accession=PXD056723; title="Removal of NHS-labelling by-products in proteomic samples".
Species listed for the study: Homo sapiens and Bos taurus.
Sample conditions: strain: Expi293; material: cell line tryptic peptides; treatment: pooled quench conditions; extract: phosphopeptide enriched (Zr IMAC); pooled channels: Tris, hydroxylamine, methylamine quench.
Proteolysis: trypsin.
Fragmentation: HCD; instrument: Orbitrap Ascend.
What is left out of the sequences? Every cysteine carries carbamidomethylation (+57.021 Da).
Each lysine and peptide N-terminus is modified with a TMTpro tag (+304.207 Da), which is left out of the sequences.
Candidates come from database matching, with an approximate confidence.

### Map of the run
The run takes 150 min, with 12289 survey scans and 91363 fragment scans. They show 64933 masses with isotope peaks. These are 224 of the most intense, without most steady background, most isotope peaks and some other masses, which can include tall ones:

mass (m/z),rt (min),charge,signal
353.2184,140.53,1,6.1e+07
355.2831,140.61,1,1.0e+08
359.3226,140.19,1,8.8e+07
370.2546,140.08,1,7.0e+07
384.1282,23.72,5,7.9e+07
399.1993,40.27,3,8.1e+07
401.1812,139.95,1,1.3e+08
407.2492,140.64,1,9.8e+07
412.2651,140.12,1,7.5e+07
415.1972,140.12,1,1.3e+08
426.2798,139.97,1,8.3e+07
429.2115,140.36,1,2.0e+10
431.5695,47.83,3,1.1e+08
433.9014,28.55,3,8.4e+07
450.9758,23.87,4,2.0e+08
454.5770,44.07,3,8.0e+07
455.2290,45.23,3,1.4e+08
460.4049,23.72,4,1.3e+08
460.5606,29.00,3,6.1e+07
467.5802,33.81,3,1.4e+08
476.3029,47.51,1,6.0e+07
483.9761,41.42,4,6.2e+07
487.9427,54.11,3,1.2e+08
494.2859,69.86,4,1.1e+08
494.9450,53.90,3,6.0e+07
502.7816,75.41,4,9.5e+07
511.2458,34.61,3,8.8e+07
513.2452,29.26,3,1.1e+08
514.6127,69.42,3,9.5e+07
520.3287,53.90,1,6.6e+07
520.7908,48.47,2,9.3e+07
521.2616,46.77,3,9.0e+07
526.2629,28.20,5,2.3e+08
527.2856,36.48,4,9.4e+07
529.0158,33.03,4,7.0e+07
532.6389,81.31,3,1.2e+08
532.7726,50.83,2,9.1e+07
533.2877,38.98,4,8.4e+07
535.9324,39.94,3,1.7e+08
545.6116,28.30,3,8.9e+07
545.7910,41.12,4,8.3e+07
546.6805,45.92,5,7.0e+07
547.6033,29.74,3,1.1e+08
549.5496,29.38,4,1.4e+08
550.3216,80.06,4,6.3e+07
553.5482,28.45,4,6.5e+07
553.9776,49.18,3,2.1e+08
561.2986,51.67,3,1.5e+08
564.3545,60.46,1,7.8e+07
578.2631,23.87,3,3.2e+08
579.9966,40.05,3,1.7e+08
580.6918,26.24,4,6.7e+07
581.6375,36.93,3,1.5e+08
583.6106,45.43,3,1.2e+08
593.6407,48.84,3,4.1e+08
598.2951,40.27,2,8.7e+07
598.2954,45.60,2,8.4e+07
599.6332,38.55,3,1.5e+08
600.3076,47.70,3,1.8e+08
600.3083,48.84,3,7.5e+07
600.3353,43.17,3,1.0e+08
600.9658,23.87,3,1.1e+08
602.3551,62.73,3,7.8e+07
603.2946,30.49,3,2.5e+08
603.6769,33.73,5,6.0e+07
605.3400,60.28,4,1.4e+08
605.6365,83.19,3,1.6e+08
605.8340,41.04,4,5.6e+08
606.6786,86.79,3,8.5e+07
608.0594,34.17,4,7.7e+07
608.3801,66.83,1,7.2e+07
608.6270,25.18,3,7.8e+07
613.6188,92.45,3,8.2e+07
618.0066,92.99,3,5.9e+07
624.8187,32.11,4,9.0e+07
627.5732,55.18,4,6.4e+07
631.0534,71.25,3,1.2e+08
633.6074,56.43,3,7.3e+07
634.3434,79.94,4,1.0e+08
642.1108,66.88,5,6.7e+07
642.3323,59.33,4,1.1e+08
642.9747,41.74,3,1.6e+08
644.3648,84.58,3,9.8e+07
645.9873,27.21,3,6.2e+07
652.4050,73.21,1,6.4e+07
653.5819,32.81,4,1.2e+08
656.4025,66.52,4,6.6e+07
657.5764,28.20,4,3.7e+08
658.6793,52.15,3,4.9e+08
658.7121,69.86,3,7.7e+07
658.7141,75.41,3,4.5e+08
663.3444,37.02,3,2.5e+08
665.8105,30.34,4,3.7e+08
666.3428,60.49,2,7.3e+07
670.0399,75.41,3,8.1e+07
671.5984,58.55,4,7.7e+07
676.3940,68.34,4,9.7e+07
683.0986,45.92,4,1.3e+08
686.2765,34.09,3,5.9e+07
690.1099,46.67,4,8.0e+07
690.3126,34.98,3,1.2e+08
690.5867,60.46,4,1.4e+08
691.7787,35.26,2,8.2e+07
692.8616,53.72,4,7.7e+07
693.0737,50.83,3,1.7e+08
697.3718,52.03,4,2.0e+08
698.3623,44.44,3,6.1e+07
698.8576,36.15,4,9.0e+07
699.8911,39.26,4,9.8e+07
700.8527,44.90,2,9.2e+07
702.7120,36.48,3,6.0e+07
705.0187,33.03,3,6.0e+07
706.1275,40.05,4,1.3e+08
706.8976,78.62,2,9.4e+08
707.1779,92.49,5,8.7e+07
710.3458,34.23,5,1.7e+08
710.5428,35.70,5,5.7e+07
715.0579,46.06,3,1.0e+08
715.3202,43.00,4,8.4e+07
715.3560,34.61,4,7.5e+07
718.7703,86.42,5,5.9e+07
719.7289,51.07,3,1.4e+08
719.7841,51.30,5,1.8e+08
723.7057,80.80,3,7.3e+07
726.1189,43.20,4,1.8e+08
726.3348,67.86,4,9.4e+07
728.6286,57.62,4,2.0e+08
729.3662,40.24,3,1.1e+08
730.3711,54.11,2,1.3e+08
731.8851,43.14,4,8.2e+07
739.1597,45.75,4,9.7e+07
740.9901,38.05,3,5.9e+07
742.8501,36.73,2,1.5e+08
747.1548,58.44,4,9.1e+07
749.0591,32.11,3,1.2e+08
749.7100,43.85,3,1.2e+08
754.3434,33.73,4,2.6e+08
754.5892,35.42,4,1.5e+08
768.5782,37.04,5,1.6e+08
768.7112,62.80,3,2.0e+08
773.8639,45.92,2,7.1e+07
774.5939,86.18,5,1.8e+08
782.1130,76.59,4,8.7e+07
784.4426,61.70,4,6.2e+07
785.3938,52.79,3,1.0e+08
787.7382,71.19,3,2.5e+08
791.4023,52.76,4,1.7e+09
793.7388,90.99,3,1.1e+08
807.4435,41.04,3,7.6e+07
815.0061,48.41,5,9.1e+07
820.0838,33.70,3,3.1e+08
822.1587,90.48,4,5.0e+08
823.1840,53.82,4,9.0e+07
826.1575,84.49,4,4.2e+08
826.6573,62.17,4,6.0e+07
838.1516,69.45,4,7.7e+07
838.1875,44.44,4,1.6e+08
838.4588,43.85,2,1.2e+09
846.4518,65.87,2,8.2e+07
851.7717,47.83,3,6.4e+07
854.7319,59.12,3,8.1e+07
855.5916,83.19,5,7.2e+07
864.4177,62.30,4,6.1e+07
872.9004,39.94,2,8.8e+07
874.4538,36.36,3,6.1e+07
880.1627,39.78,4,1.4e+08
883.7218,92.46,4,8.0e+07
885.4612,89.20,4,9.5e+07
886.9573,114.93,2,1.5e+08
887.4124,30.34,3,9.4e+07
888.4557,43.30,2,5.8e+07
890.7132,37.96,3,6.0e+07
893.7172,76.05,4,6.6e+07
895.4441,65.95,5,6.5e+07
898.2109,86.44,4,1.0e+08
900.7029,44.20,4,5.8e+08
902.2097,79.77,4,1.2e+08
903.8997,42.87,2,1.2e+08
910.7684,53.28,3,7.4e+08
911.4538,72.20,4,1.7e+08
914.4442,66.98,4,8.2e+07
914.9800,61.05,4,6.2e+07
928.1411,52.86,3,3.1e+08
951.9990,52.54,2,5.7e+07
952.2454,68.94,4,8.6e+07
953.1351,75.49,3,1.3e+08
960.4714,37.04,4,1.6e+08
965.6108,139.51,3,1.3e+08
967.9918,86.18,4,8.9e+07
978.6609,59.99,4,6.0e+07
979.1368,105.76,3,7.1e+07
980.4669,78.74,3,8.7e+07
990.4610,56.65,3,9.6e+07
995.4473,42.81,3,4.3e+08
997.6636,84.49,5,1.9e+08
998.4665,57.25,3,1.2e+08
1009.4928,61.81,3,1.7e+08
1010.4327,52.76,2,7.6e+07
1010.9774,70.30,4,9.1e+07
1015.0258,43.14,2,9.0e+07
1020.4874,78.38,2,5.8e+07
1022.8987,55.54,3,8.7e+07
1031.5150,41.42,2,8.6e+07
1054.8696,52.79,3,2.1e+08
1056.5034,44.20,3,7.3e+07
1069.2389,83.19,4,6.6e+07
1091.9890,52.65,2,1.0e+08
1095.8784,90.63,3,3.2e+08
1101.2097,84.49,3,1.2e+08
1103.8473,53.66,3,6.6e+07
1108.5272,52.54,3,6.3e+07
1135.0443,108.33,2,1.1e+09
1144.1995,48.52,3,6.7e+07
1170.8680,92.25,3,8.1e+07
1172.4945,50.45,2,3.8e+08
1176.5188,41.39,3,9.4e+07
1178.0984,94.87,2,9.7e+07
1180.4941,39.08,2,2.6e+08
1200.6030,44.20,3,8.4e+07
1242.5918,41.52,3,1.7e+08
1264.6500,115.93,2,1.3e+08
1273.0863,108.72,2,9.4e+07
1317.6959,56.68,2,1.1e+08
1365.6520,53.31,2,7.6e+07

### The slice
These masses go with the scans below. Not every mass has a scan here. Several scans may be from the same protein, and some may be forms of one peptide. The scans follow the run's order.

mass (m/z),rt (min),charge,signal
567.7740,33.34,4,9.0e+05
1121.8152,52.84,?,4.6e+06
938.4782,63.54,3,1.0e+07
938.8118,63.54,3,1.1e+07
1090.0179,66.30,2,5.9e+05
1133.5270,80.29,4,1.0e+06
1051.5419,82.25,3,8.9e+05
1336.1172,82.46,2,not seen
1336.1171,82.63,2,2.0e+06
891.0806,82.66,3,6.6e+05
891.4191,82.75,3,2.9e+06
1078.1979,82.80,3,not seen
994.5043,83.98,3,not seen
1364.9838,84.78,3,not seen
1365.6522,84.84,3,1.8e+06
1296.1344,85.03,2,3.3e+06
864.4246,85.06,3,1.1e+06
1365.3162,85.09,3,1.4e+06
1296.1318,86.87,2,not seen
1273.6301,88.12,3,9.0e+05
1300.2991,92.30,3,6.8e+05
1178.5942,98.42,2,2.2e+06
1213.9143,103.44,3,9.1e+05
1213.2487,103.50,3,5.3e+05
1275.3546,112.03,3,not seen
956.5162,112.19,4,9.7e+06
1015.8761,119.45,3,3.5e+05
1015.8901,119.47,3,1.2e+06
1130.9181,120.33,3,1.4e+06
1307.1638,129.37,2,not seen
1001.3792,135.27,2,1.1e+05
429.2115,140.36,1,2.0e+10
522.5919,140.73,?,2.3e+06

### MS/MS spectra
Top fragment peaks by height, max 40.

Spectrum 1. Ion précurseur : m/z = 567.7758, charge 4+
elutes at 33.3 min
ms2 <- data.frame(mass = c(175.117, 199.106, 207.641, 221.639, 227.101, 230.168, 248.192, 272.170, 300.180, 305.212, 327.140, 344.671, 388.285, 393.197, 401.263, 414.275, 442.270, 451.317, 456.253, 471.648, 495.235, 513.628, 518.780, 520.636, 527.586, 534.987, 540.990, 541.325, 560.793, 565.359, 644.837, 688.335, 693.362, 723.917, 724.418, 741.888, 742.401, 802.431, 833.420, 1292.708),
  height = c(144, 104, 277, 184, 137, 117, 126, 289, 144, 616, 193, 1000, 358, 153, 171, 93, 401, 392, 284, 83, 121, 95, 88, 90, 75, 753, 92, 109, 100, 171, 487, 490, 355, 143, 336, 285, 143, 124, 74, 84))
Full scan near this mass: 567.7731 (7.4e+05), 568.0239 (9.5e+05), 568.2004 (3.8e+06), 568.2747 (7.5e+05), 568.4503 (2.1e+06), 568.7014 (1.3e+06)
Peptide call: HMDPPPAPVQDRS[+79.9663]PSPR
Match probability: 0.95
Peak labels: 175.117 is y1; 272.170 is y2; 456.253 is y4; 495.235 is y13+++; 527.586 is y14+++; 442.270 is b1; 221.639 is b1++; 688.335 is b3; 344.671 is b3++; 393.197 is b4++; 560.793 is y10-H3PO4++; 644.837 is y12-H3PO4++; 693.362 is y13-H3PO4++; 741.888 is y14-H3PO4++; 414.275 is a1; 305.212 is cleaved tag

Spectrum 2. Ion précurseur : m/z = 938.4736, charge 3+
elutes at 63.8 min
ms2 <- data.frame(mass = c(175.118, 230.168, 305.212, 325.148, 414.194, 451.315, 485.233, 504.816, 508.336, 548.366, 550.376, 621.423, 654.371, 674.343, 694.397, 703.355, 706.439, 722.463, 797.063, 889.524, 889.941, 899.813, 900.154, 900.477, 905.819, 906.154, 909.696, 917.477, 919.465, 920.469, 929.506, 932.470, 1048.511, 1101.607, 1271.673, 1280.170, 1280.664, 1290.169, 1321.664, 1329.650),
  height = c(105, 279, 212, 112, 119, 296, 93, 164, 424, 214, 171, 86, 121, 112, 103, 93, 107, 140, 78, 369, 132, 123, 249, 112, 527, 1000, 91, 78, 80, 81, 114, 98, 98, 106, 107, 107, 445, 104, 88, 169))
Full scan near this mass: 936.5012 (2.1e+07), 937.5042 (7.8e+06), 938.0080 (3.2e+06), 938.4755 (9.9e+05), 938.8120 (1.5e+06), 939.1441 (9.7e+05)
Peptide call: TTKS[+79.9663]PSDSGYSYETIGK
Match probability: 0.75
Other possibilities: T[+79.9663]TKSPSDSGYSYETIGK 0.05; TT[+79.9663]KSPSDSGYSYETIGK 0.05
The site of the modification is ambiguous.
Peak labels (best match): 451.315 is y1; 508.336 is y2; 621.423 is y3; 722.463 is y4; 1101.607 is y7; 1321.664 is y9; 703.355 is b7++; 504.816 is b4-H3PO4++; 654.371 is b7-H3PO4++; 905.819 is prec-H3PO4+++; 932.470 is prec-H2O+++; 305.212 is cleaved tag; 906.154 is prec-H3PO4+++ isotope

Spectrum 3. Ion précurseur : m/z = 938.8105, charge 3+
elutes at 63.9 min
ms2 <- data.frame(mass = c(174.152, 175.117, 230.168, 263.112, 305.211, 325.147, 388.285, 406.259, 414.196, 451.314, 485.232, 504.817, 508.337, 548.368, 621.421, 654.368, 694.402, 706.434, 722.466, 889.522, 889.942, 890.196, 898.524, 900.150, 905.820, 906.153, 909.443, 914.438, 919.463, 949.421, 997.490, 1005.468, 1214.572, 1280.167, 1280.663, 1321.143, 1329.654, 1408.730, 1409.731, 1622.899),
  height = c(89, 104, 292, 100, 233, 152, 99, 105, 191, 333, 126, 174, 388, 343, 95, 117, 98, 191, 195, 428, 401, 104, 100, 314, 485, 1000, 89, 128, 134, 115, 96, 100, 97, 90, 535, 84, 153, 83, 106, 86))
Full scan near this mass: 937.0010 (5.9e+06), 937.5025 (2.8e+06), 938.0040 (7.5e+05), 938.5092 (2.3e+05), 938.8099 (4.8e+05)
Peptide call: TTKS[+79.9663]PSDSGYSYETIGK isolated at M+1
Match probability: 0.80
Other possibilities: TT[+79.9663]KSPSDSGYSYETIGK isolated at M+1 0.10
The site of the modification is ambiguous.
Peak labels (best match): 451.314 is y1; 508.337 is y2; 621.421 is y3; 722.466 is y4; 406.259 is b1; 504.817 is b4-H3PO4++; 654.368 is b7-H3PO4++; 997.490 is b13-H3PO4++; 905.820 is prec-H3PO4+++; 305.211 is cleaved tag; 906.153 is prec-H3PO4+++ isotope

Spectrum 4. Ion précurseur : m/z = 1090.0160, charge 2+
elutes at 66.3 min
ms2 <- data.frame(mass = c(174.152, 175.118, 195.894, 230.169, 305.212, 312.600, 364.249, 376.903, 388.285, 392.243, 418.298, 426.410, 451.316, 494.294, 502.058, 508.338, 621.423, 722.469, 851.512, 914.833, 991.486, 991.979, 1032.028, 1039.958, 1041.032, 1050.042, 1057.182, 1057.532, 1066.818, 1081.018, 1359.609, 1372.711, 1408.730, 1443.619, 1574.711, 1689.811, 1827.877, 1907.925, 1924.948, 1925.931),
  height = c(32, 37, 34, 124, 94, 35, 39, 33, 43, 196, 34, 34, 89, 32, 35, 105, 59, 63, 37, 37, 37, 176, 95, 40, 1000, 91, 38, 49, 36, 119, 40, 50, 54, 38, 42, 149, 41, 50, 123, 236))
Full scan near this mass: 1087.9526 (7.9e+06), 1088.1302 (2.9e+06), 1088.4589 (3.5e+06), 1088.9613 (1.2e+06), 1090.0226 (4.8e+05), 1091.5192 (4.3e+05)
Peptide call: SPS[+79.9663]DSGYSYETIGK
Match probability: 0.80
Other possibilities: SPSDS[+79.9663]GYSYETIGK 0.10; SPSDSGYS[+79.9663]YETIGK 0.05
The site of the modification is ambiguous.
Peak labels (best match): 451.316 is y1; 508.338 is y2; 621.423 is y3; 722.469 is y4; 851.512 is y5; 1408.730 is y10; 392.243 is b1; 1689.811 is y13-H3PO4; 1359.609 is b10-H3PO4; 364.249 is a1; 1041.032 is prec-H3PO4++; 1081.018 is prec-H2O++; 305.212 is cleaved tag

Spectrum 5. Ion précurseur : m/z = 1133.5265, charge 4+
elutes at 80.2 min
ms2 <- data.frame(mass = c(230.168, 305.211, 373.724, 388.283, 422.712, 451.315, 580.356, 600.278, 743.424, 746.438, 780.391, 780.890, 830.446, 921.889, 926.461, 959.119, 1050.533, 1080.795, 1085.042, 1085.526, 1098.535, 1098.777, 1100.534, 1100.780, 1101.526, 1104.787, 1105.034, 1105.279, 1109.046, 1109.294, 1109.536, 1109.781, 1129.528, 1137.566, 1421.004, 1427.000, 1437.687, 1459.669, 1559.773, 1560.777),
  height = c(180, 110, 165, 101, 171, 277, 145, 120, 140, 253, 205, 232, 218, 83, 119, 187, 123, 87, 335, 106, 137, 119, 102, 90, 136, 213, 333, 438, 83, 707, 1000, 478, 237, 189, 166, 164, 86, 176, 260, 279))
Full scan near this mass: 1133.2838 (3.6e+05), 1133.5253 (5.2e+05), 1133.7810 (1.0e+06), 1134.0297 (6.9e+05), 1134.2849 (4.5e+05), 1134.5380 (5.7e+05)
Peptide call: TTRT[+79.9663]PEEGGYSYDISEKTTS[+79.9663]PPEVSGYSYEK
Match probability: 0.30
Other possibilities: TTRT[+79.9663]PEEGGYSYDIS[+79.9663]EKTTSPPEVSGYSYEK 0.10; T[+79.9663]TRTPEEGGYSYDISEKTTS[+79.9663]PPEVSGYSYEK 0.10; TTRT[+79.9663]PEEGGYS[+79.9663]YDISEKTTSPPEVSGYSYEK 0.05; none of these 0.45
The site of the modification is ambiguous.
Peak labels (best match): 451.315 is y1; 580.356 is y2; 743.424 is y3; 830.446 is y4; 1050.533 is y6; 1137.566 is y7; 1559.773 is y11; 780.391 is y11++; 422.712 is b4++; 600.278 is b7++; 1560.777 is y22-H3PO4++; 746.438 is b4-H3PO4; 373.724 is b4-H3PO4++; 305.211 is cleaved tag; 780.890 is y11++ isotope

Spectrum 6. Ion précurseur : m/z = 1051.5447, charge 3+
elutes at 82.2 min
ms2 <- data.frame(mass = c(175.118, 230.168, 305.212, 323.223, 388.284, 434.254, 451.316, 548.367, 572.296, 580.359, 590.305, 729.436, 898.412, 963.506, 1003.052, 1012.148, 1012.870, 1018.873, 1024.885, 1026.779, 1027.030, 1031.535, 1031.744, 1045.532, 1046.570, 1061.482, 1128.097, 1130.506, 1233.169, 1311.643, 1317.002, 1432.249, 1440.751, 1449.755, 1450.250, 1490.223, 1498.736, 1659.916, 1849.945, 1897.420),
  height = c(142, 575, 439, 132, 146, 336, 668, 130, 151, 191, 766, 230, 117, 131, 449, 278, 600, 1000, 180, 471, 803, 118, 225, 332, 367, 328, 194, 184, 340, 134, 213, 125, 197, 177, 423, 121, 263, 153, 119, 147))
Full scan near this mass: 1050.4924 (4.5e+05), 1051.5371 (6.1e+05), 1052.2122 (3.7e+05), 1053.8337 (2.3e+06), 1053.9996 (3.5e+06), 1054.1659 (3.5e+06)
Peptide call: ESS[+79.9663]PLYSPTFSDSTSAVKEK
Match probability: 0.80
Other possibilities: ES[+79.9663]SPLYSPTFSDSTSAVKEK 0.10
The site of the modification is ambiguous.
Peak labels (best match): 451.316 is y1; 580.359 is y2; 729.436 is y8++; 1659.916 is y10; 1003.052 is y13++; 1046.570 is y14++; 1128.097 is y15++; 1233.169 is y17++; 434.254 is b1; 898.412 is b5; 1061.482 is b6; 590.305 is b3-H3PO4; 963.506 is b6-H3PO4; 1130.506 is b7-H2O; 1018.873 is prec-H3PO4+++; 1045.532 is prec-H2O+++; 305.212 is cleaved tag

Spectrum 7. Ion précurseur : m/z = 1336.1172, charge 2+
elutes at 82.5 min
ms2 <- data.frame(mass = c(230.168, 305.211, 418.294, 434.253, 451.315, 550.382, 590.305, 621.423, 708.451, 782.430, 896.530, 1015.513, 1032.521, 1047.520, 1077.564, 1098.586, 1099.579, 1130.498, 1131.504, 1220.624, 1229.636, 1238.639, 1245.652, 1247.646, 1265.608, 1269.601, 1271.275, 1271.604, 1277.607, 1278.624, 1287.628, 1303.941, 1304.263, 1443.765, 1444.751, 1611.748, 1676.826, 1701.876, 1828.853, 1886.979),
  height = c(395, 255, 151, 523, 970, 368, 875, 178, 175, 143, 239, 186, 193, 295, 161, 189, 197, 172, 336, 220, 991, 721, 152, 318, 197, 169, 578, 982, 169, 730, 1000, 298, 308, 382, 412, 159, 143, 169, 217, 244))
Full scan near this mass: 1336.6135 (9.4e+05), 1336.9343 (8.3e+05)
Peptide call: ESS[+79.9663]PLYS[+79.9663]PTFSDSTSAVK
Match probability: 0.80
Other possibilities: ESS[+79.9663]PLY[+79.9663]SPTFSDSTSAVK 0.10; ES[+79.9663]SPLYS[+79.9663]PTFSDSTSAVK 0.05
The site of the modification is ambiguous.
Peak labels (best match): 451.315 is y1; 550.382 is y2; 621.423 is y3; 708.451 is y4; 896.530 is y6; 1098.586 is y8; 1245.652 is y9; 1443.765 is y11; 434.253 is b1; 590.305 is b3-H3PO4; 1130.498 is b7-H3PO4; 305.211 is cleaved tag

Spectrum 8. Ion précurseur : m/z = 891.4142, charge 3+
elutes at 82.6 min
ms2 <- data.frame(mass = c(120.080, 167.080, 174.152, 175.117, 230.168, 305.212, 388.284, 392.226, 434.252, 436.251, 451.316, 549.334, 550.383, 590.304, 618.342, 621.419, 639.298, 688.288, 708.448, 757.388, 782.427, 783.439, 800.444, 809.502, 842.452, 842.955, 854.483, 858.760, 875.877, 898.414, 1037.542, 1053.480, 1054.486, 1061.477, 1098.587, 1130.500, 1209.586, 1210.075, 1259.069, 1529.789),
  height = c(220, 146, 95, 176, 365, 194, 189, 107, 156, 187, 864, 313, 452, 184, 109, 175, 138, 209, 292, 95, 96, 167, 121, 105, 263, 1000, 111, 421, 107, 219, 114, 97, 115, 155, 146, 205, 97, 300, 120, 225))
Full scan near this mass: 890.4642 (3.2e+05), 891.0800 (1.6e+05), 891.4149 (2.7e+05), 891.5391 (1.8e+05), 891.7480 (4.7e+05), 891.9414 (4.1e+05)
Peptide call: ESS[+79.9663]PLYS[+79.9663]PTFSDSTSAVK isolated at M+1
Match probability: 0.75
Other possibilities: ES[+79.9663]SPLYS[+79.9663]PTFSDSTSAVK isolated at M+1 0.20
The site of the modification is ambiguous.
Peak labels (best match): 451.316 is y1; 550.383 is y2; 621.419 is y3; 708.448 is y4; 809.502 is y5; 1098.587 is y8; 434.252 is b1; 688.288 is b3; 898.414 is b5; 1061.477 is b6; 590.304 is b3-H3PO4; 800.444 is b5-H3PO4; 1130.500 is b7-H3PO4; 120.080 is imm. F; 305.212 is cleaved tag

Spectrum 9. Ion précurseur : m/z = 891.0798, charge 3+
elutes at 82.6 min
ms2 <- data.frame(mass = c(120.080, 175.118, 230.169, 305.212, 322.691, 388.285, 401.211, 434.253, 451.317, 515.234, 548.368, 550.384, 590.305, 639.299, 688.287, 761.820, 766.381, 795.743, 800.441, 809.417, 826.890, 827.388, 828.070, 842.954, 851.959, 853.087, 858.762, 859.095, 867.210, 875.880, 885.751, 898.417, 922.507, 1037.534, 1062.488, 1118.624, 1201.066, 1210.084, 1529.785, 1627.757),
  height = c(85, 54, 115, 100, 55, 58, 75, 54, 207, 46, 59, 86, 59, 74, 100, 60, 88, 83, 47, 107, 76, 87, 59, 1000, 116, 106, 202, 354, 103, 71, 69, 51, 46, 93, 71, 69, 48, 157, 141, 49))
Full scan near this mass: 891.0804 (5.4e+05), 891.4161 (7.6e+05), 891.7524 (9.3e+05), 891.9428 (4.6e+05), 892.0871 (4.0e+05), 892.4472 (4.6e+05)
Peptide call: ESS[+79.9663]PLYS[+79.9663]PTFSDSTSAVK
Match probability: 0.45
Other possibilities: ES[+79.9663]SPLYS[+79.9663]PTFSDSTSAVK 0.10; ESS[+79.9663]PLYSPTFSDS[+79.9663]TSAVK 0.05; ESS[+79.9663]PLYSPTFSDSTS[+79.9663]AVK 0.05; none of these 0.35
The site of the modification is ambiguous.
Peak labels (best match): 451.317 is y1; 550.384 is y2; 434.253 is b1; 688.287 is b3; 898.417 is b5; 590.305 is b3-H3PO4; 800.441 is b5-H3PO4; 120.080 is imm. F; 305.212 is cleaved tag

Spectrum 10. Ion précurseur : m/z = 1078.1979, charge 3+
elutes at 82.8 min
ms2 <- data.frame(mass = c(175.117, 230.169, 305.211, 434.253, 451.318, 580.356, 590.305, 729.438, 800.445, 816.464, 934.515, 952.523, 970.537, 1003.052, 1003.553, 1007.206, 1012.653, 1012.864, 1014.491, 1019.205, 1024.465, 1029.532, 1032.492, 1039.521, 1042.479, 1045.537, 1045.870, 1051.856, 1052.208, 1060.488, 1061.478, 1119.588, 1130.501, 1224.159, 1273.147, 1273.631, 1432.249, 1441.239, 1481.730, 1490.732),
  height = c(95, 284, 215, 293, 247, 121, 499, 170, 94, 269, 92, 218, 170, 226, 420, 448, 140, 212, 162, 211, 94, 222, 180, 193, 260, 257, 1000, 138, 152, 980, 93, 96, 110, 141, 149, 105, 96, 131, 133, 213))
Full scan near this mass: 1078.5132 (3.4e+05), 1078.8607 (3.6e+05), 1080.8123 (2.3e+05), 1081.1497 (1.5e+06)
Peptide call: ESS[+79.9663]PLYS[+79.9663]PTFSDSTSAVKEK
Match probability: 0.80
Other possibilities: ES[+79.9663]SPLYS[+79.9663]PTFSDSTSAVKEK 0.05
The site of the modification is ambiguous.
Peak labels (best match): 451.318 is y1; 580.356 is y2; 1012.653 is y3; 729.438 is y8++; 1003.052 is y13++; 1273.147 is y17++; 434.253 is b1; 1061.478 is b6; 1224.159 is y17-H3PO4++; 590.305 is b3-H3PO4; 800.445 is b5-H3PO4; 1130.501 is b7-H3PO4; 1045.537 is prec-H3PO4+++; 305.211 is cleaved tag; 1003.553 is y13++ isotope

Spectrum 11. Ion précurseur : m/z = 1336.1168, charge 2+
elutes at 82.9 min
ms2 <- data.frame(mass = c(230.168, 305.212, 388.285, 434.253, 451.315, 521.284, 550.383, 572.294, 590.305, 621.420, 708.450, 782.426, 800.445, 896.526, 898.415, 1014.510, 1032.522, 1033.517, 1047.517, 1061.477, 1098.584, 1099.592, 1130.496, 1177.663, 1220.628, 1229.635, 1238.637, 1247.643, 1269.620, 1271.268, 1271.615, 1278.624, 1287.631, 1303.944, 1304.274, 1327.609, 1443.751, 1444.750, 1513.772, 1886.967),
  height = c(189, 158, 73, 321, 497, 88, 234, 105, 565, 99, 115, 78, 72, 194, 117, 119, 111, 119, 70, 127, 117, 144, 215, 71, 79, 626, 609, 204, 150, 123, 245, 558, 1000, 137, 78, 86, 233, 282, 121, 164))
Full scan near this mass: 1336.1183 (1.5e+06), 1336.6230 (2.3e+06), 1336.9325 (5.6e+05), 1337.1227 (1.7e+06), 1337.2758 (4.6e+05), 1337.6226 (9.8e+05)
Peptide call: ESS[+79.9663]PLYS[+79.9663]PTFSDSTSAVK
Match probability: 0.98
Peak labels: 451.315 is y1; 550.383 is y2; 621.420 is y3; 708.450 is y4; 896.526 is y6; 1098.584 is y8; 1443.751 is y11; 434.253 is b1; 521.284 is b2; 898.415 is b5; 1061.477 is b6; 590.305 is b3-H3PO4; 800.445 is b5-H3PO4; 1130.496 is b7-H3PO4; 1327.609 is prec-NH3++; 305.212 is cleaved tag; 1099.592 is y8 isotope; 1444.750 is y11 isotope

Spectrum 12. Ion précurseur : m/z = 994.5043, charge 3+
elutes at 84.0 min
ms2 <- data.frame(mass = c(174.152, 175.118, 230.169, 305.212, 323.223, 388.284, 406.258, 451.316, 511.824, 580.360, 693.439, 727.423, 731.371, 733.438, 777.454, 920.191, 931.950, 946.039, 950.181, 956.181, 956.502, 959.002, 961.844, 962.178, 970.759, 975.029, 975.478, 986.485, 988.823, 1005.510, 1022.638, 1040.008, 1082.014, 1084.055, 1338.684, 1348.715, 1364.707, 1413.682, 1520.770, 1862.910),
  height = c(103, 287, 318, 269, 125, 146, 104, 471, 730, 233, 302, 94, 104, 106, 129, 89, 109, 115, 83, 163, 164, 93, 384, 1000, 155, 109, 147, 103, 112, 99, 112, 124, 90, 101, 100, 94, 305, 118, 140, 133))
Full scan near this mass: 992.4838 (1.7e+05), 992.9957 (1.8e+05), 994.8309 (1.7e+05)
Peptide call: TTKT[+79.9663]PEDGDYSYEIIEK
Match probability: 0.85
Other possibilities: TT[+79.9663]KTPEDGDYSYEIIEK 0.05
The site of the modification is ambiguous.
Peak labels (best match): 451.316 is y1; 580.360 is y2; 693.439 is y3; 1348.715 is y8; 1520.770 is y10; 406.258 is b1; 731.371 is b7++; 1022.638 is b4-H3PO4; 511.824 is b4-H3PO4++; 961.844 is prec-H3PO4+++; 988.823 is prec-NH3+++; 305.212 is cleaved tag; 962.178 is prec-H3PO4+++ isotope

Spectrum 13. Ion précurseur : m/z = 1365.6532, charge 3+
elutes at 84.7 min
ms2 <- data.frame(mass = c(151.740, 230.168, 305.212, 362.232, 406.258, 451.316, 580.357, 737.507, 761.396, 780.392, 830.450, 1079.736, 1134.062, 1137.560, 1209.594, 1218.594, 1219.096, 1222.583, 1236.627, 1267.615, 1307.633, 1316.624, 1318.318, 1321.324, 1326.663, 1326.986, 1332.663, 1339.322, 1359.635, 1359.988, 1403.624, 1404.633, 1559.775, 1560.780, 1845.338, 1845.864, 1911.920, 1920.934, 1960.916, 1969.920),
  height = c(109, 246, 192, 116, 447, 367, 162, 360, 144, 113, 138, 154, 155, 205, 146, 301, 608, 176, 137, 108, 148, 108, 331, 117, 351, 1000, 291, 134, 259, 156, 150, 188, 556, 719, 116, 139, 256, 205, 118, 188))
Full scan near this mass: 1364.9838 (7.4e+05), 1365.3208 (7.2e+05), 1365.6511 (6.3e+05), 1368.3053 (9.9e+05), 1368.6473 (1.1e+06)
Peptide call: TPEEGGYSYDISEKTTS[+79.9663]PPEVSGYSYEK isolated at M+2
Match probability: 0.65
Other possibilities: TPEEGGYSYDIS[+79.9663]EKTTSPPEVSGYSYEK isolated at M+2 0.10; TPEEGGYSYDISEKT[+79.9663]TSPPEVSGYSYEK isolated at M+2 0.05; none of these 0.20
The site of the modification is ambiguous.
Peak labels (best match): 451.316 is y1; 580.357 is y2; 830.450 is y4; 1137.560 is y7; 1236.627 is y8; 1559.775 is y11; 780.392 is y11++; 406.258 is b1; 761.396 is b4; 1403.624 is b10; 1560.780 is y22-H3PO4++; 1218.594 is b17-H3PO4++; 305.212 is cleaved tag; 1219.096 is b17-H3PO4++ isotope; 1404.633 is b10 isotope

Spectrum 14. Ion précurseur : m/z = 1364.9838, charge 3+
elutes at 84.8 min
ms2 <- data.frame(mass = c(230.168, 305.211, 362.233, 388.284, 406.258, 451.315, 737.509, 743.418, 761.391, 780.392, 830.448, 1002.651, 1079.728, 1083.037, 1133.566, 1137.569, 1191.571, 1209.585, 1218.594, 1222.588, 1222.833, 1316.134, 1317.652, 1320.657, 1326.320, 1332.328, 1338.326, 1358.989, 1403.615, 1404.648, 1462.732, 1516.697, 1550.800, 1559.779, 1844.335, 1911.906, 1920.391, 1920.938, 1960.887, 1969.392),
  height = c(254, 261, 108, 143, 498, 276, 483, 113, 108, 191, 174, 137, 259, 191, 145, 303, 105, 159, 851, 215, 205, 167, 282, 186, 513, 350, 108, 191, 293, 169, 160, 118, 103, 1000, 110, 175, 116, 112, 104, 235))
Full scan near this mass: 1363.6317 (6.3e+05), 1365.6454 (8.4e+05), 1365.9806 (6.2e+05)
Peptide call: TPEEGGYSYDISEKTTS[+79.9663]PPEVSGYSYEK
Match probability: 0.85
Other possibilities: none of these 0.15
Peak labels: 451.315 is y1; 743.418 is y3; 830.448 is y4; 1137.569 is y7; 1462.732 is y10; 1559.779 is y11; 780.392 is y11++; 1844.335 is y27++; 406.258 is b1; 761.391 is b4; 1403.615 is b10; 1516.697 is b11; 1083.037 is b14++; 1133.566 is b15++; 1218.594 is b17-H3PO4++; 1332.328 is prec-H3PO4+++; 305.211 is cleaved tag

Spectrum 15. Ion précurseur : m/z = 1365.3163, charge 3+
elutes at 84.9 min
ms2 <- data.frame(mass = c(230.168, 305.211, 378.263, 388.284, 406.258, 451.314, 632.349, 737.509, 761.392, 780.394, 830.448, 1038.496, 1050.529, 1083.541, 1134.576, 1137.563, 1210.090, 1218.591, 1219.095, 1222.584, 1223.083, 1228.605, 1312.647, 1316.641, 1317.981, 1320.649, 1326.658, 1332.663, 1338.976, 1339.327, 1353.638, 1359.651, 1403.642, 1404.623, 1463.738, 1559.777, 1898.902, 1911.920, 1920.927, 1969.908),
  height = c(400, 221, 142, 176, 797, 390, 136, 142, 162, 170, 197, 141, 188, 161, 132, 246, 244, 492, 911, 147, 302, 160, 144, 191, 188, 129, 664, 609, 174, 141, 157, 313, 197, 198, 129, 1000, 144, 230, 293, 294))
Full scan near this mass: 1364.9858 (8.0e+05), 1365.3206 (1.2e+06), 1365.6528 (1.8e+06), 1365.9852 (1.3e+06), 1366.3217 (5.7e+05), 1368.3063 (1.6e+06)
Peptide call: TPEEGGYSYDISEKTTS[+79.9663]PPEVSGYSYEK isolated at M+1
Match probability: 0.60
Other possibilities: TPEEGGYS[+79.9663]YDISEKTTSPPEVSGYSYEK isolated at M+1 0.15; TPEEGGYSYDIS[+79.9663]EKTTSPPEVSGYSYEK isolated at M+1 0.05; none of these 0.20
The site of the modification is ambiguous.
Peak labels (best match): 451.314 is y1; 830.448 is y4; 1050.529 is y6; 1137.563 is y7; 1559.777 is y11; 780.394 is y11++; 406.258 is b1; 632.349 is b3; 761.392 is b4; 1038.496 is b7; 1218.591 is b17-H3PO4++; 378.263 is a1; 305.211 is cleaved tag; 1219.095 is b17-H3PO4++ isotope

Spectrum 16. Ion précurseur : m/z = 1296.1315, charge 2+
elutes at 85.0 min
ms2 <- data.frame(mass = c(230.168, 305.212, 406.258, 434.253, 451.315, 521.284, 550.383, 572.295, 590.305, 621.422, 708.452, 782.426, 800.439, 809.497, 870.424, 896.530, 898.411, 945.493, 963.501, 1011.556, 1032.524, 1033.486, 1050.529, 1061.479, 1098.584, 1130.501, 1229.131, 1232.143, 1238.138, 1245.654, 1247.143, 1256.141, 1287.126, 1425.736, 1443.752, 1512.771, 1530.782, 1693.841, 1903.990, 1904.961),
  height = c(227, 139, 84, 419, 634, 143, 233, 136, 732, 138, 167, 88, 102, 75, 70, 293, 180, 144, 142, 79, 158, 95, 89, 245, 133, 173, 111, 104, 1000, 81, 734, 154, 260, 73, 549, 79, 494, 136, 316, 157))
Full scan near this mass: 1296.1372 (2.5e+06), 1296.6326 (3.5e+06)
Relative to scan 11, this peptide measures about 79.97 Da lighter. Shared peaks include scan 11's b6, y1, y2, y3, y4, y6, y8 and y11.
Peptide call: ESS[+79.9663]PLYSPTFSDSTSAVK
Match probability: 0.99
Peak labels: 451.315 is y1; 550.383 is y2; 621.422 is y3; 708.452 is y4; 809.497 is y5; 896.530 is y6; 1011.556 is y7; 1098.584 is y8; 1245.654 is y9; 1443.752 is y11; 1530.782 is y12; 1693.841 is y13; 1903.990 is y15; 434.253 is b1; 521.284 is b2; 898.411 is b5; 1061.479 is b6; 1425.736 is y11-H2O; 1512.771 is y12-H2O; 590.305 is b3-H3PO4; 800.439 is b5-H3PO4; 963.501 is b6-H3PO4; 1050.529 is b7-H3PO4; 1130.501 is b7-H2O; 406.258 is a1; 870.424 is a5; 1033.486 is a6; 1247.143 is prec-H3PO4++; 1287.126 is prec-H2O++; 305.212 is cleaved tag

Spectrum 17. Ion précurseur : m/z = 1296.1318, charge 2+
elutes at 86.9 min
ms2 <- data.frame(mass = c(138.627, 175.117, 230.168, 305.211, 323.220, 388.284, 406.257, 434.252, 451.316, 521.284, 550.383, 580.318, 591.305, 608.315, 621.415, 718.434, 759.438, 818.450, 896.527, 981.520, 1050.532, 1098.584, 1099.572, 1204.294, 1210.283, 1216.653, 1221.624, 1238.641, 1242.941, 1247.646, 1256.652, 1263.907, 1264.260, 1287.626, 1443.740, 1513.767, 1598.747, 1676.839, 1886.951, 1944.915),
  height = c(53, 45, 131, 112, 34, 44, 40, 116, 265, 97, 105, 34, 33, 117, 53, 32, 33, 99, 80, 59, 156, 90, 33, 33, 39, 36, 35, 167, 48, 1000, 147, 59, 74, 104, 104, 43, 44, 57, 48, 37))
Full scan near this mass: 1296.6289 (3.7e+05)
The same precursor as scan 16, but 2 min later. A modification may sit on another residue here, which would move the fragments between the two sites. Shared peaks include that scan's b1, b2, y1, y2, y3, y6, y8 and y11.
Peptide call: ESSPLYS[+79.9663]PTFSDSTSAVK
Match probability: 0.99
Peak labels: 451.316 is y1; 550.383 is y2; 621.415 is y3; 896.527 is y6; 1098.584 is y8; 1443.740 is y11; 434.252 is b1; 521.284 is b2; 608.315 is b3; 818.450 is b5; 981.520 is b6; 1050.532 is b7-H3PO4; 406.257 is a1; 580.318 is a3; 1287.626 is prec-NH3++; 305.211 is cleaved tag

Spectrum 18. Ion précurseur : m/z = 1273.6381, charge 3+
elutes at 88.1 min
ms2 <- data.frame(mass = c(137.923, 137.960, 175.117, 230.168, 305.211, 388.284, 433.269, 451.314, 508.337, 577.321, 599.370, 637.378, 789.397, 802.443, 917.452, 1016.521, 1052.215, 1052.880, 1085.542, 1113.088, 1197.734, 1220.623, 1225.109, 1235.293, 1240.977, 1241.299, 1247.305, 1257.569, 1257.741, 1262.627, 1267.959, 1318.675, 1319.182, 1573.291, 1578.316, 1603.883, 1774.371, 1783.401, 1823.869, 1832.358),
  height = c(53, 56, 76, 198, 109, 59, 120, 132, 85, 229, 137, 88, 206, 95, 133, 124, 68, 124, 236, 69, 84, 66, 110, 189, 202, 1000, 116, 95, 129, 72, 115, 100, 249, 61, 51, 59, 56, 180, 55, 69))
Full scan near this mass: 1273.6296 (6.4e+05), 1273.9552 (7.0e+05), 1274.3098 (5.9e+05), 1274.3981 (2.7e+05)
Peptide call: QGSPDQVS[+79.9663]PVSEMTSTSLYQDKQEGK
Match probability: 0.98
Peak labels: 451.314 is y1; 508.337 is y2; 637.378 is y3; 1197.734 is y5; 599.370 is y5++; 1603.883 is y8; 802.443 is y8++; 1220.623 is y16++; 1318.675 is y18++; 433.269 is b1; 577.321 is b3; 789.397 is b5; 917.452 is b6; 1016.521 is b7; 1085.542 is b8-H3PO4; 1240.977 is prec-H3PO4+++; 1267.959 is prec-NH3+++; 305.211 is cleaved tag; 1319.182 is y18++ isotope

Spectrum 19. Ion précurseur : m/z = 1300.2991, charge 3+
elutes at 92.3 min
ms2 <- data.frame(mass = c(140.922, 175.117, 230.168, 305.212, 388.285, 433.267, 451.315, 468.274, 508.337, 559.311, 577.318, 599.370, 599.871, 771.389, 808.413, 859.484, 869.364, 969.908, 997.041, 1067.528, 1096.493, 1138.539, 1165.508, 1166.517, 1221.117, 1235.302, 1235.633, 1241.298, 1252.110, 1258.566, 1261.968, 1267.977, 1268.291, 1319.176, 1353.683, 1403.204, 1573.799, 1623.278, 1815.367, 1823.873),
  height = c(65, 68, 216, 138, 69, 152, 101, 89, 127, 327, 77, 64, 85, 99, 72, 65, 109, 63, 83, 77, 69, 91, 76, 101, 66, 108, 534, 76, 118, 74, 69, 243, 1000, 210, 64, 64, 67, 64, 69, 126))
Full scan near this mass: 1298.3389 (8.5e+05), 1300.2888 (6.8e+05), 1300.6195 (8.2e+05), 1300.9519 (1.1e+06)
Against scan 18, the neutral mass is about 79.98 Da heavier. Shared peaks include scan 18's b1, y1, y2 and y5++. Moved by the same mass: scan 18's b5 to 869.364, b7 to 1096.493.
Peptide call: QGS[+79.9663]PDQVS[+79.9663]PVSEMTSTSLYQDKQEGK
Match probability: 0.65
Other possibilities: QGS[+79.9663]PDQVSPVSEMTSTS[+79.9663]LYQDKQEGK 0.05; QGS[+79.9663]PDQVSPVS[+79.9663]EMTSTSLYQDKQEGK 0.05; QGS[+79.9663]PDQVSPVSEMTS[+79.9663]TSLYQDKQEGK 0.05; none of these 0.20
The site of the modification is ambiguous.
Peak labels (best match): 451.315 is y1; 508.337 is y2; 599.370 is y5++; 433.267 is b1; 869.364 is b5; 1096.493 is b7; 559.311 is b3-H3PO4; 771.389 is b5-H3PO4; 1165.508 is b8-H3PO4; 305.212 is cleaved tag; 599.871 is y5++ isotope; 1166.517 is b8-H3PO4 isotope

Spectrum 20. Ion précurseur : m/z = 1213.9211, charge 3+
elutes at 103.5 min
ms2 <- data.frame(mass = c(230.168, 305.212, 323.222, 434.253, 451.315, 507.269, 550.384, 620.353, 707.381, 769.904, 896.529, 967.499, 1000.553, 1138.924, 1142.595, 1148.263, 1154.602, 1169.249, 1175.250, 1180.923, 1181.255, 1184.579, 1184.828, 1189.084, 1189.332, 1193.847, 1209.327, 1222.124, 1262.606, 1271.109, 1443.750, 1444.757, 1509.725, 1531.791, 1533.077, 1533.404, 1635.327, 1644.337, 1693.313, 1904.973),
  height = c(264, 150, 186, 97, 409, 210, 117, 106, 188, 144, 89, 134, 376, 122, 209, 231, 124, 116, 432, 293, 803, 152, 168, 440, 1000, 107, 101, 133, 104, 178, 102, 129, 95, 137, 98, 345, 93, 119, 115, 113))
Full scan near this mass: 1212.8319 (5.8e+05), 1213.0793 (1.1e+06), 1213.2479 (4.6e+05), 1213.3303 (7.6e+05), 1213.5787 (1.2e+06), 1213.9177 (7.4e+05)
Peptide call: SDISPLT[+79.9663]PRESSPLYS[+79.9663]PTFSDSTSAVK isolated at M+2
Match probability: 0.40
Other possibilities: SDISPLT[+79.9663]PRESS[+79.9663]PLYSPTFSDSTSAVK isolated at M+2 0.30; SDISPLT[+79.9663]PRES[+79.9663]SPLYSPTFSDSTSAVK isolated at M+2 0.05; SDISPLTPRESS[+79.9663]PLYS[+79.9663]PTFSDSTSAVK isolated at M+2 0.05; none of these 0.20
The site of the modification is ambiguous.
Peak labels (best match): 451.315 is y1; 550.384 is y2; 896.529 is y6; 1443.750 is y11; 507.269 is b2; 620.353 is b3; 707.381 is b4; 1000.553 is b7-H3PO4; 305.212 is cleaved tag; 1444.757 is y11 isotope

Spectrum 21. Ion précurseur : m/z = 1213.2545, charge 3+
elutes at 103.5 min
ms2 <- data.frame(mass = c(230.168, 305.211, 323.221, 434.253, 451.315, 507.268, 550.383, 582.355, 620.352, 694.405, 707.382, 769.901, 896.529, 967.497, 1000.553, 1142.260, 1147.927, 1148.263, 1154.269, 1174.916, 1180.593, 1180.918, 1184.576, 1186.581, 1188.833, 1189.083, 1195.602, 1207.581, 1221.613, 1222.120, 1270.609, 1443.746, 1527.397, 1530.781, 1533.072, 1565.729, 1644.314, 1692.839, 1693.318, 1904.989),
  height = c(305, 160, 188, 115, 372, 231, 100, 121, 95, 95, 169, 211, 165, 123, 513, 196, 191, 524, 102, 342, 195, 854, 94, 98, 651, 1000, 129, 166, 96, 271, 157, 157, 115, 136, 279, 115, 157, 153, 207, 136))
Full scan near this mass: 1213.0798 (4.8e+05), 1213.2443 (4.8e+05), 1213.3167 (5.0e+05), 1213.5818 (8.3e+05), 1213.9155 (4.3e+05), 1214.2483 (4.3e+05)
Compared with scan 11, this peptide measures about 966.52 Da heavier. The peaks in common include that scan's y1, y2, y6 and y11.
Peptide call: SDISPLT[+79.9663]PRESS[+79.9663]PLYSPTFSDSTSAVK
Match probability: 0.60
Other possibilities: SDISPLT[+79.9663]PRESSPLYS[+79.9663]PTFSDSTSAVK 0.15; SDISPLT[+79.9663]PRES[+79.9663]SPLYSPTFSDSTSAVK 0.15; none of these 0.10
The site of the modification is ambiguous.
Peak labels (best match): 451.315 is y1; 550.383 is y2; 896.529 is y6; 1443.746 is y11; 1530.781 is y12; 1270.609 is y20++; 507.268 is b2; 620.352 is b3; 707.382 is b4; 1221.613 is y20-H3PO4++; 1000.553 is b7-H3PO4; 1180.593 is prec-H3PO4+++; 1207.581 is prec-NH3+++; 305.211 is cleaved tag; 1222.120 is y20-H3PO4++ isotope

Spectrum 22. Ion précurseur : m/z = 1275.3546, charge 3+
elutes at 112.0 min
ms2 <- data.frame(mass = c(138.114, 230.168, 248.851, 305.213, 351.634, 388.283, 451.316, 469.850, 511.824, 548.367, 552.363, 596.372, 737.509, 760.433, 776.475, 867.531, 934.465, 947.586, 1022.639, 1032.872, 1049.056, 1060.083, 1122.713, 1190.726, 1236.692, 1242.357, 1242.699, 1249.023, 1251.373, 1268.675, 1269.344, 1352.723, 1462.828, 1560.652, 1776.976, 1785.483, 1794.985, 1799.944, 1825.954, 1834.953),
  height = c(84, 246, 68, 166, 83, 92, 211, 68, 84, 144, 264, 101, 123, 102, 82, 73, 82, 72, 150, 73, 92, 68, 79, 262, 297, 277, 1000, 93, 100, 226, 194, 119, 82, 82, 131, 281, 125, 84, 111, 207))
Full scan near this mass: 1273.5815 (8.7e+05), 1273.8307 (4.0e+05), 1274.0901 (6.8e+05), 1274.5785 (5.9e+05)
Peptide call: KLGDVS[+79.9663]PTQIDVSQFGSFKEDTK isolated at M+1
Match probability: 0.35
Other possibilities: KLGDVS[+79.9663]PTQ[+0.9840]IDVSQFGSFKEDTK 0.25; KLGDVS[+79.9663]PTQIDVSQ[+0.9840]FGSFKEDTK 0.20; none of these 0.20
Deamidation and a 13C precursor both add about 1 Da.
Peak labels (best match): 451.316 is y1; 552.363 is y2; 1462.828 is y7; 760.433 is y8++; 1794.985 is y10; 737.509 is b1; 1022.639 is b4; 511.824 is b4++; 1776.976 is y10-H2O; 1190.726 is b6-H3PO4; 1825.954 is b11-NH3; 1242.357 is prec-H3PO4+++; 1269.344 is prec-NH3+++; 305.213 is cleaved tag; 1242.699 is prec-H3PO4+++ isotope

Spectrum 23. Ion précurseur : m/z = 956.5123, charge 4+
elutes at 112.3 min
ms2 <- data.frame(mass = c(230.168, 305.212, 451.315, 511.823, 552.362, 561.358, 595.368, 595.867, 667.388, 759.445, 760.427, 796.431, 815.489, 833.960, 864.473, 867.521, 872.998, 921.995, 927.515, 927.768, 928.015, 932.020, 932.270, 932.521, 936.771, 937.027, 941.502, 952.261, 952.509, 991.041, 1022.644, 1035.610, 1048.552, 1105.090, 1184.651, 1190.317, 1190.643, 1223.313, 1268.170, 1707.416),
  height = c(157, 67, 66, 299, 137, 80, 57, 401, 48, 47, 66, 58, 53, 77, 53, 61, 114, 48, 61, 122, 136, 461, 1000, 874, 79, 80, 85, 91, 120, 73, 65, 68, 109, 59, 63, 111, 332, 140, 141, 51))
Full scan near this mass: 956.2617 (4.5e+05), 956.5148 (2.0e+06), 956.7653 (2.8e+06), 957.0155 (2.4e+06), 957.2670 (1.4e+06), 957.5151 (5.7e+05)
Peptide call: KLGDVS[+79.9663]PTQIDVSQFGSFKEDTK
Match probability: 0.99
Peak labels: 451.315 is y1; 552.362 is y2; 667.388 is y3; 796.431 is y4; 760.427 is y8++; 833.960 is y9++; 941.502 is y11++; 991.041 is y12++; 1048.552 is y13++; 1105.090 is y14++; 1268.170 is y17++; 1022.644 is b4; 511.823 is b4++; 561.358 is b5++; 864.473 is b10++; 921.995 is b11++; 595.867 is b6-H3PO4++; 815.489 is b10-H3PO4++; 872.998 is b11-H3PO4++; 932.020 is prec-H3PO4++++; 952.261 is prec-NH3++++; 305.212 is cleaved tag; 932.270 is prec-H3PO4++++ isotope; 932.521 is prec-H3PO4++++ 2nd isotope; 952.509 is prec-NH3++++ isotope

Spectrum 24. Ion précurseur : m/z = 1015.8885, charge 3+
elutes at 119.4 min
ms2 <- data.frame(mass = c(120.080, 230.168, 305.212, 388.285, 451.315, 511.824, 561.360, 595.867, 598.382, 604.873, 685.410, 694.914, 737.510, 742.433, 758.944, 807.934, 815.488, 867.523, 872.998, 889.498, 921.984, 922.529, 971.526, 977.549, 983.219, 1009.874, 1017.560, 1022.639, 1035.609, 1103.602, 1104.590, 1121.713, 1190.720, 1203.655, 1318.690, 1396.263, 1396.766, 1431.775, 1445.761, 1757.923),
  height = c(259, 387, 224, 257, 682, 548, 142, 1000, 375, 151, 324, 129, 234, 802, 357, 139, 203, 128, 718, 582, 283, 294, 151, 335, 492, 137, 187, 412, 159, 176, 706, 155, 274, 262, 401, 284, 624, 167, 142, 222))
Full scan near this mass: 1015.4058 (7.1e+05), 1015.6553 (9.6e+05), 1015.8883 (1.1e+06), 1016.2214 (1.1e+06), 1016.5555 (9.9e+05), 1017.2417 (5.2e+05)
Relative to scan 23, the neutral mass is about 777.38 Da lighter. The peaks in common include scan 23's b4, b4++, b5++, b11++ and y1.
Peptide call: KLGDVS[+79.9663]PTQIDVSQFGSFK
Match probability: 0.99
Peak labels: 451.315 is y1; 598.382 is y2; 685.410 is y3; 742.433 is y4; 889.498 is y5; 1017.560 is y6; 1104.590 is y7; 1203.655 is y8; 1318.690 is y9; 1431.775 is y10; 1757.923 is y13; 737.510 is b1; 1022.639 is b4; 511.824 is b4++; 1121.713 is b5; 561.360 is b5++; 807.934 is b9++; 921.984 is b11++; 971.526 is b12++; 1190.720 is b6-H3PO4; 595.867 is b6-H3PO4++; 694.914 is b8-H3PO4++; 758.944 is b9-H3PO4++; 815.488 is b10-H3PO4++; 872.998 is b11-H3PO4++; 922.529 is b12-H3PO4++; 1103.602 is b15-H3PO4++; 983.219 is prec-H3PO4+++; 1009.874 is prec-H2O+++; 120.080 is imm. F; 305.212 is cleaved tag

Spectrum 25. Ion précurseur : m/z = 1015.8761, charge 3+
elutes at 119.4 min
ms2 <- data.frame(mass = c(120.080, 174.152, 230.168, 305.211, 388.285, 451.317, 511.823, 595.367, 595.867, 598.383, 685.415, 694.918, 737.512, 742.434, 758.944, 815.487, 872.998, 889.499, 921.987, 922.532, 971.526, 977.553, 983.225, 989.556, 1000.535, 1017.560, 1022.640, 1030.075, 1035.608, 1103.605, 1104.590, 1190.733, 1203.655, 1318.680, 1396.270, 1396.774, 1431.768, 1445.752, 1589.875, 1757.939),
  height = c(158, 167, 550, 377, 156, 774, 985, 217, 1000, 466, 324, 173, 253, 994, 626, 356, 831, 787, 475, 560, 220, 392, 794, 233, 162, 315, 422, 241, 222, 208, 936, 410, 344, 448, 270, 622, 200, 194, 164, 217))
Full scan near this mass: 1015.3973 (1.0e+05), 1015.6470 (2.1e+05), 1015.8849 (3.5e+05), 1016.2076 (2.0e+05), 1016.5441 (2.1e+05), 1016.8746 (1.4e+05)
The same precursor as scan 24 and at about the same time. Recurring here: scan 24's y4, y5, y6, y7, y8, y9, y10 and y13.
Peptide call: KLGDVS[+79.9663]PTQIDVSQFGSFK
Match probability: 0.99
Peak labels: 451.317 is y1; 598.383 is y2; 685.415 is y3; 742.434 is y4; 889.499 is y5; 1017.560 is y6; 1104.590 is y7; 1203.655 is y8; 1318.680 is y9; 1431.768 is y10; 1757.939 is y13; 737.512 is b1; 1022.640 is b4; 511.823 is b4++; 921.987 is b11++; 971.526 is b12++; 1000.535 is y6-NH3; 1190.733 is b6-H3PO4; 595.867 is b6-H3PO4++; 694.918 is b8-H3PO4++; 758.944 is b9-H3PO4++; 815.487 is b10-H3PO4++; 872.998 is b11-H3PO4++; 922.532 is b12-H3PO4++; 1030.075 is b14-H3PO4++; 1103.605 is b15-H3PO4++; 983.225 is prec-H3PO4+++; 120.080 is imm. F; 305.211 is cleaved tag

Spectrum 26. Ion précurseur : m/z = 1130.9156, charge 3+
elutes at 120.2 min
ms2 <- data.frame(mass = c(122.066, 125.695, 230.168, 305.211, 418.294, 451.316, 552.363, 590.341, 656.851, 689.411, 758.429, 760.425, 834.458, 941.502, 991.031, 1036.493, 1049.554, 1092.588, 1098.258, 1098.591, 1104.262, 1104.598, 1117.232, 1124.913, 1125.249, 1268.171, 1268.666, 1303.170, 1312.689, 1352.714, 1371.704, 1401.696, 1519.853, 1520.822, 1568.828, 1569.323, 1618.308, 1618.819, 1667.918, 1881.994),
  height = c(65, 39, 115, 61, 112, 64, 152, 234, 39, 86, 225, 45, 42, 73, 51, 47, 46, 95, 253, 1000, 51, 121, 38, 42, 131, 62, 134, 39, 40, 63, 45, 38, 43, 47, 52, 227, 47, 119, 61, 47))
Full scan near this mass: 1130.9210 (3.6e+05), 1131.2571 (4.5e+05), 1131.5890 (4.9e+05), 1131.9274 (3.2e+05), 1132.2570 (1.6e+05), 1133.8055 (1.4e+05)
Relative to scan 23, this peptide measures about 432.30 Da lighter. The peaks in common include that scan's y1, y2, y8++, y11++, y12++ and y17++. Shifted by that mass: that scan's b4 to 590.341 (b3 here).
Peptide call: LGDVS[+79.9663]PTQIDVSQFGSFKEDTK
Match probability: 0.90
Peak labels: 451.316 is y1; 552.363 is y2; 1519.853 is y8; 760.425 is y8++; 1881.994 is y11; 941.502 is y11++; 991.031 is y12++; 1268.171 is y17++; 418.294 is b1; 590.341 is b3; 689.411 is b4; 758.429 is b5-H3PO4; 1036.493 is b7-H2O; 1312.689 is b10-H3PO4; 1098.258 is prec-H3PO4+++; 1124.913 is prec-H2O+++; 1125.249 is prec-NH3+++; 305.211 is cleaved tag; 1268.666 is y17++ isotope

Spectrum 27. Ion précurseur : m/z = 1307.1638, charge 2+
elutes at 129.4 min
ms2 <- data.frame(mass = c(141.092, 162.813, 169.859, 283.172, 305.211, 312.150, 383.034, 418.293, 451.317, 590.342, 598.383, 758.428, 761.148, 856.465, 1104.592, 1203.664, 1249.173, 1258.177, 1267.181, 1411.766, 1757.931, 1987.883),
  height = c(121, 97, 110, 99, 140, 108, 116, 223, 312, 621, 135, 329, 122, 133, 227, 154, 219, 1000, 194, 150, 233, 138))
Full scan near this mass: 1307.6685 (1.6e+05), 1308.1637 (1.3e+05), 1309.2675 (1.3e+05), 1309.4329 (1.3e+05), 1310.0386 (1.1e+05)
Against scan 25, the neutral mass is about 432.29 Da lighter. The peaks in common include that scan's y1, y2, y7, y8 and y13. Moved by the same mass: that scan's b4 to 590.342 (b3 here).
Peptide call: LGDVS[+79.9663]PTQIDVSQFGSFK
Match probability: 0.90
Peak labels: 451.317 is y1; 598.383 is y2; 1104.592 is y7; 1203.664 is y8; 1757.931 is y13; 418.293 is b1; 590.342 is b3; 758.428 is b5-H3PO4; 1411.766 is b11-H3PO4; 1258.177 is prec-H3PO4++; 305.211 is cleaved tag

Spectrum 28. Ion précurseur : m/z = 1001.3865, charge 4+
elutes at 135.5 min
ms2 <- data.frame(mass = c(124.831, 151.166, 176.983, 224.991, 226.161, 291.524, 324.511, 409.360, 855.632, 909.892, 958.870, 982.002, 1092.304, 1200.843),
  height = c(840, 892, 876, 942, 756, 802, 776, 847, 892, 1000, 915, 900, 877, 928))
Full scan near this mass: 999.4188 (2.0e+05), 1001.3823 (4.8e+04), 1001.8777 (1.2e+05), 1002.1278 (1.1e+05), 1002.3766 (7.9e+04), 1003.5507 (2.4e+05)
Peptide call: unassigned

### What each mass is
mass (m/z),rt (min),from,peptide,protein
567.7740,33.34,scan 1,HMDPPPAPVQDRS[+79.9663]PSPR,MAP1B
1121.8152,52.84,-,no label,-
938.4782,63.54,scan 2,TTKS[+79.9663]PSDSGYSYETIGK (site uncertain),MAP1B
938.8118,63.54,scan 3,TTKS[+79.9663]PSDSGYSYETIGK isolated at M+1 (site uncertain),MAP1B
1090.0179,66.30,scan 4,SPS[+79.9663]DSGYSYETIGK (site uncertain),MAP1B
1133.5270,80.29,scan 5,TTRT[+79.9663]PEEGGYSYDISEKTTS[+79.9663]PPEVSGYSYEK (only a guess),"MAP1B, if the peptide is right"
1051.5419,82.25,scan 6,ESS[+79.9663]PLYSPTFSDSTSAVKEK (site uncertain),MAP1B
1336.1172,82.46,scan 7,ESS[+79.9663]PLYS[+79.9663]PTFSDSTSAVK (site uncertain),MAP1B
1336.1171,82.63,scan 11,ESS[+79.9663]PLYS[+79.9663]PTFSDSTSAVK,MAP1B
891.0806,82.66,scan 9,ESS[+79.9663]PLYS[+79.9663]PTFSDSTSAVK (only a guess),"MAP1B, if the peptide is right"
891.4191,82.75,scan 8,ESS[+79.9663]PLYS[+79.9663]PTFSDSTSAVK isolated at M+1 (site uncertain),MAP1B
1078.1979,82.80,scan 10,ESS[+79.9663]PLYS[+79.9663]PTFSDSTSAVKEK (site uncertain),MAP1B
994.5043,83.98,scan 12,TTKT[+79.9663]PEDGDYSYEIIEK (site uncertain),MAP1B
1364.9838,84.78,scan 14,TPEEGGYSYDISEKTTS[+79.9663]PPEVSGYSYEK,MAP1B
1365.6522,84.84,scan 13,TPEEGGYSYDISEKTTS[+79.9663]PPEVSGYSYEK isolated at M+2 (site uncertain),MAP1B
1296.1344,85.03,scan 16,ESS[+79.9663]PLYSPTFSDSTSAVK,MAP1B
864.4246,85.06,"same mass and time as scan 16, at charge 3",ESS[+79.9663]PLYSPTFSDSTSAVK,MAP1B
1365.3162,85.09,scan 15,TPEEGGYSYDISEKTTS[+79.9663]PPEVSGYSYEK isolated at M+1 (site uncertain),MAP1B
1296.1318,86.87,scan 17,ESSPLYS[+79.9663]PTFSDSTSAVK,MAP1B
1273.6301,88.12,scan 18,QGSPDQVS[+79.9663]PVSEMTSTSLYQDKQEGK,MAP1B
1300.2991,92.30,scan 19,QGS[+79.9663]PDQVS[+79.9663]PVSEMTSTSLYQDKQEGK (uncertain),"MAP1B, if the peptide is right"
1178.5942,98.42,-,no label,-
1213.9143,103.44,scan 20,SDISPLT[+79.9663]PRESSPLYS[+79.9663]PTFSDSTSAVK isolated at M+2 (only a guess),"MAP1B, if the peptide is right"
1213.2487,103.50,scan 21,SDISPLT[+79.9663]PRESS[+79.9663]PLYSPTFSDSTSAVK (site uncertain),MAP1B
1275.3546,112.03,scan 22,KLGDVS[+79.9663]PTQIDVSQFGSFKEDTK isolated at M+1 (uncertain),MAP1B
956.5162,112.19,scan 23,KLGDVS[+79.9663]PTQIDVSQFGSFKEDTK,MAP1B
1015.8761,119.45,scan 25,KLGDVS[+79.9663]PTQIDVSQFGSFK,MAP1B
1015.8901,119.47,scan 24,KLGDVS[+79.9663]PTQIDVSQFGSFK,MAP1B
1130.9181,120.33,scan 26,LGDVS[+79.9663]PTQIDVSQFGSFKEDTK,MAP1B
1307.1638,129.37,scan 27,LGDVS[+79.9663]PTQIDVSQFGSFK,MAP1B
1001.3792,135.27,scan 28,no label,-
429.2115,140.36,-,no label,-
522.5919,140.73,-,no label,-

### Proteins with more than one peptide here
- Scans 1, 2, 3, 4, 6, 7, 8, 10, 11, 12, 13, 14, 15, 16, 17, 18, 21, 22, 23, 24, 25, 26 and 27: 13 peptides of Microtubule-associated protein 1B (MAP1B, P46821). These scans cover residues 1436-1461, 1496-1518, 1782-1810, 1912-1945, 1949-1976 and 2197-2213 of its 2468 residues. Scans 5, 9, 19 and 20 may belong here too.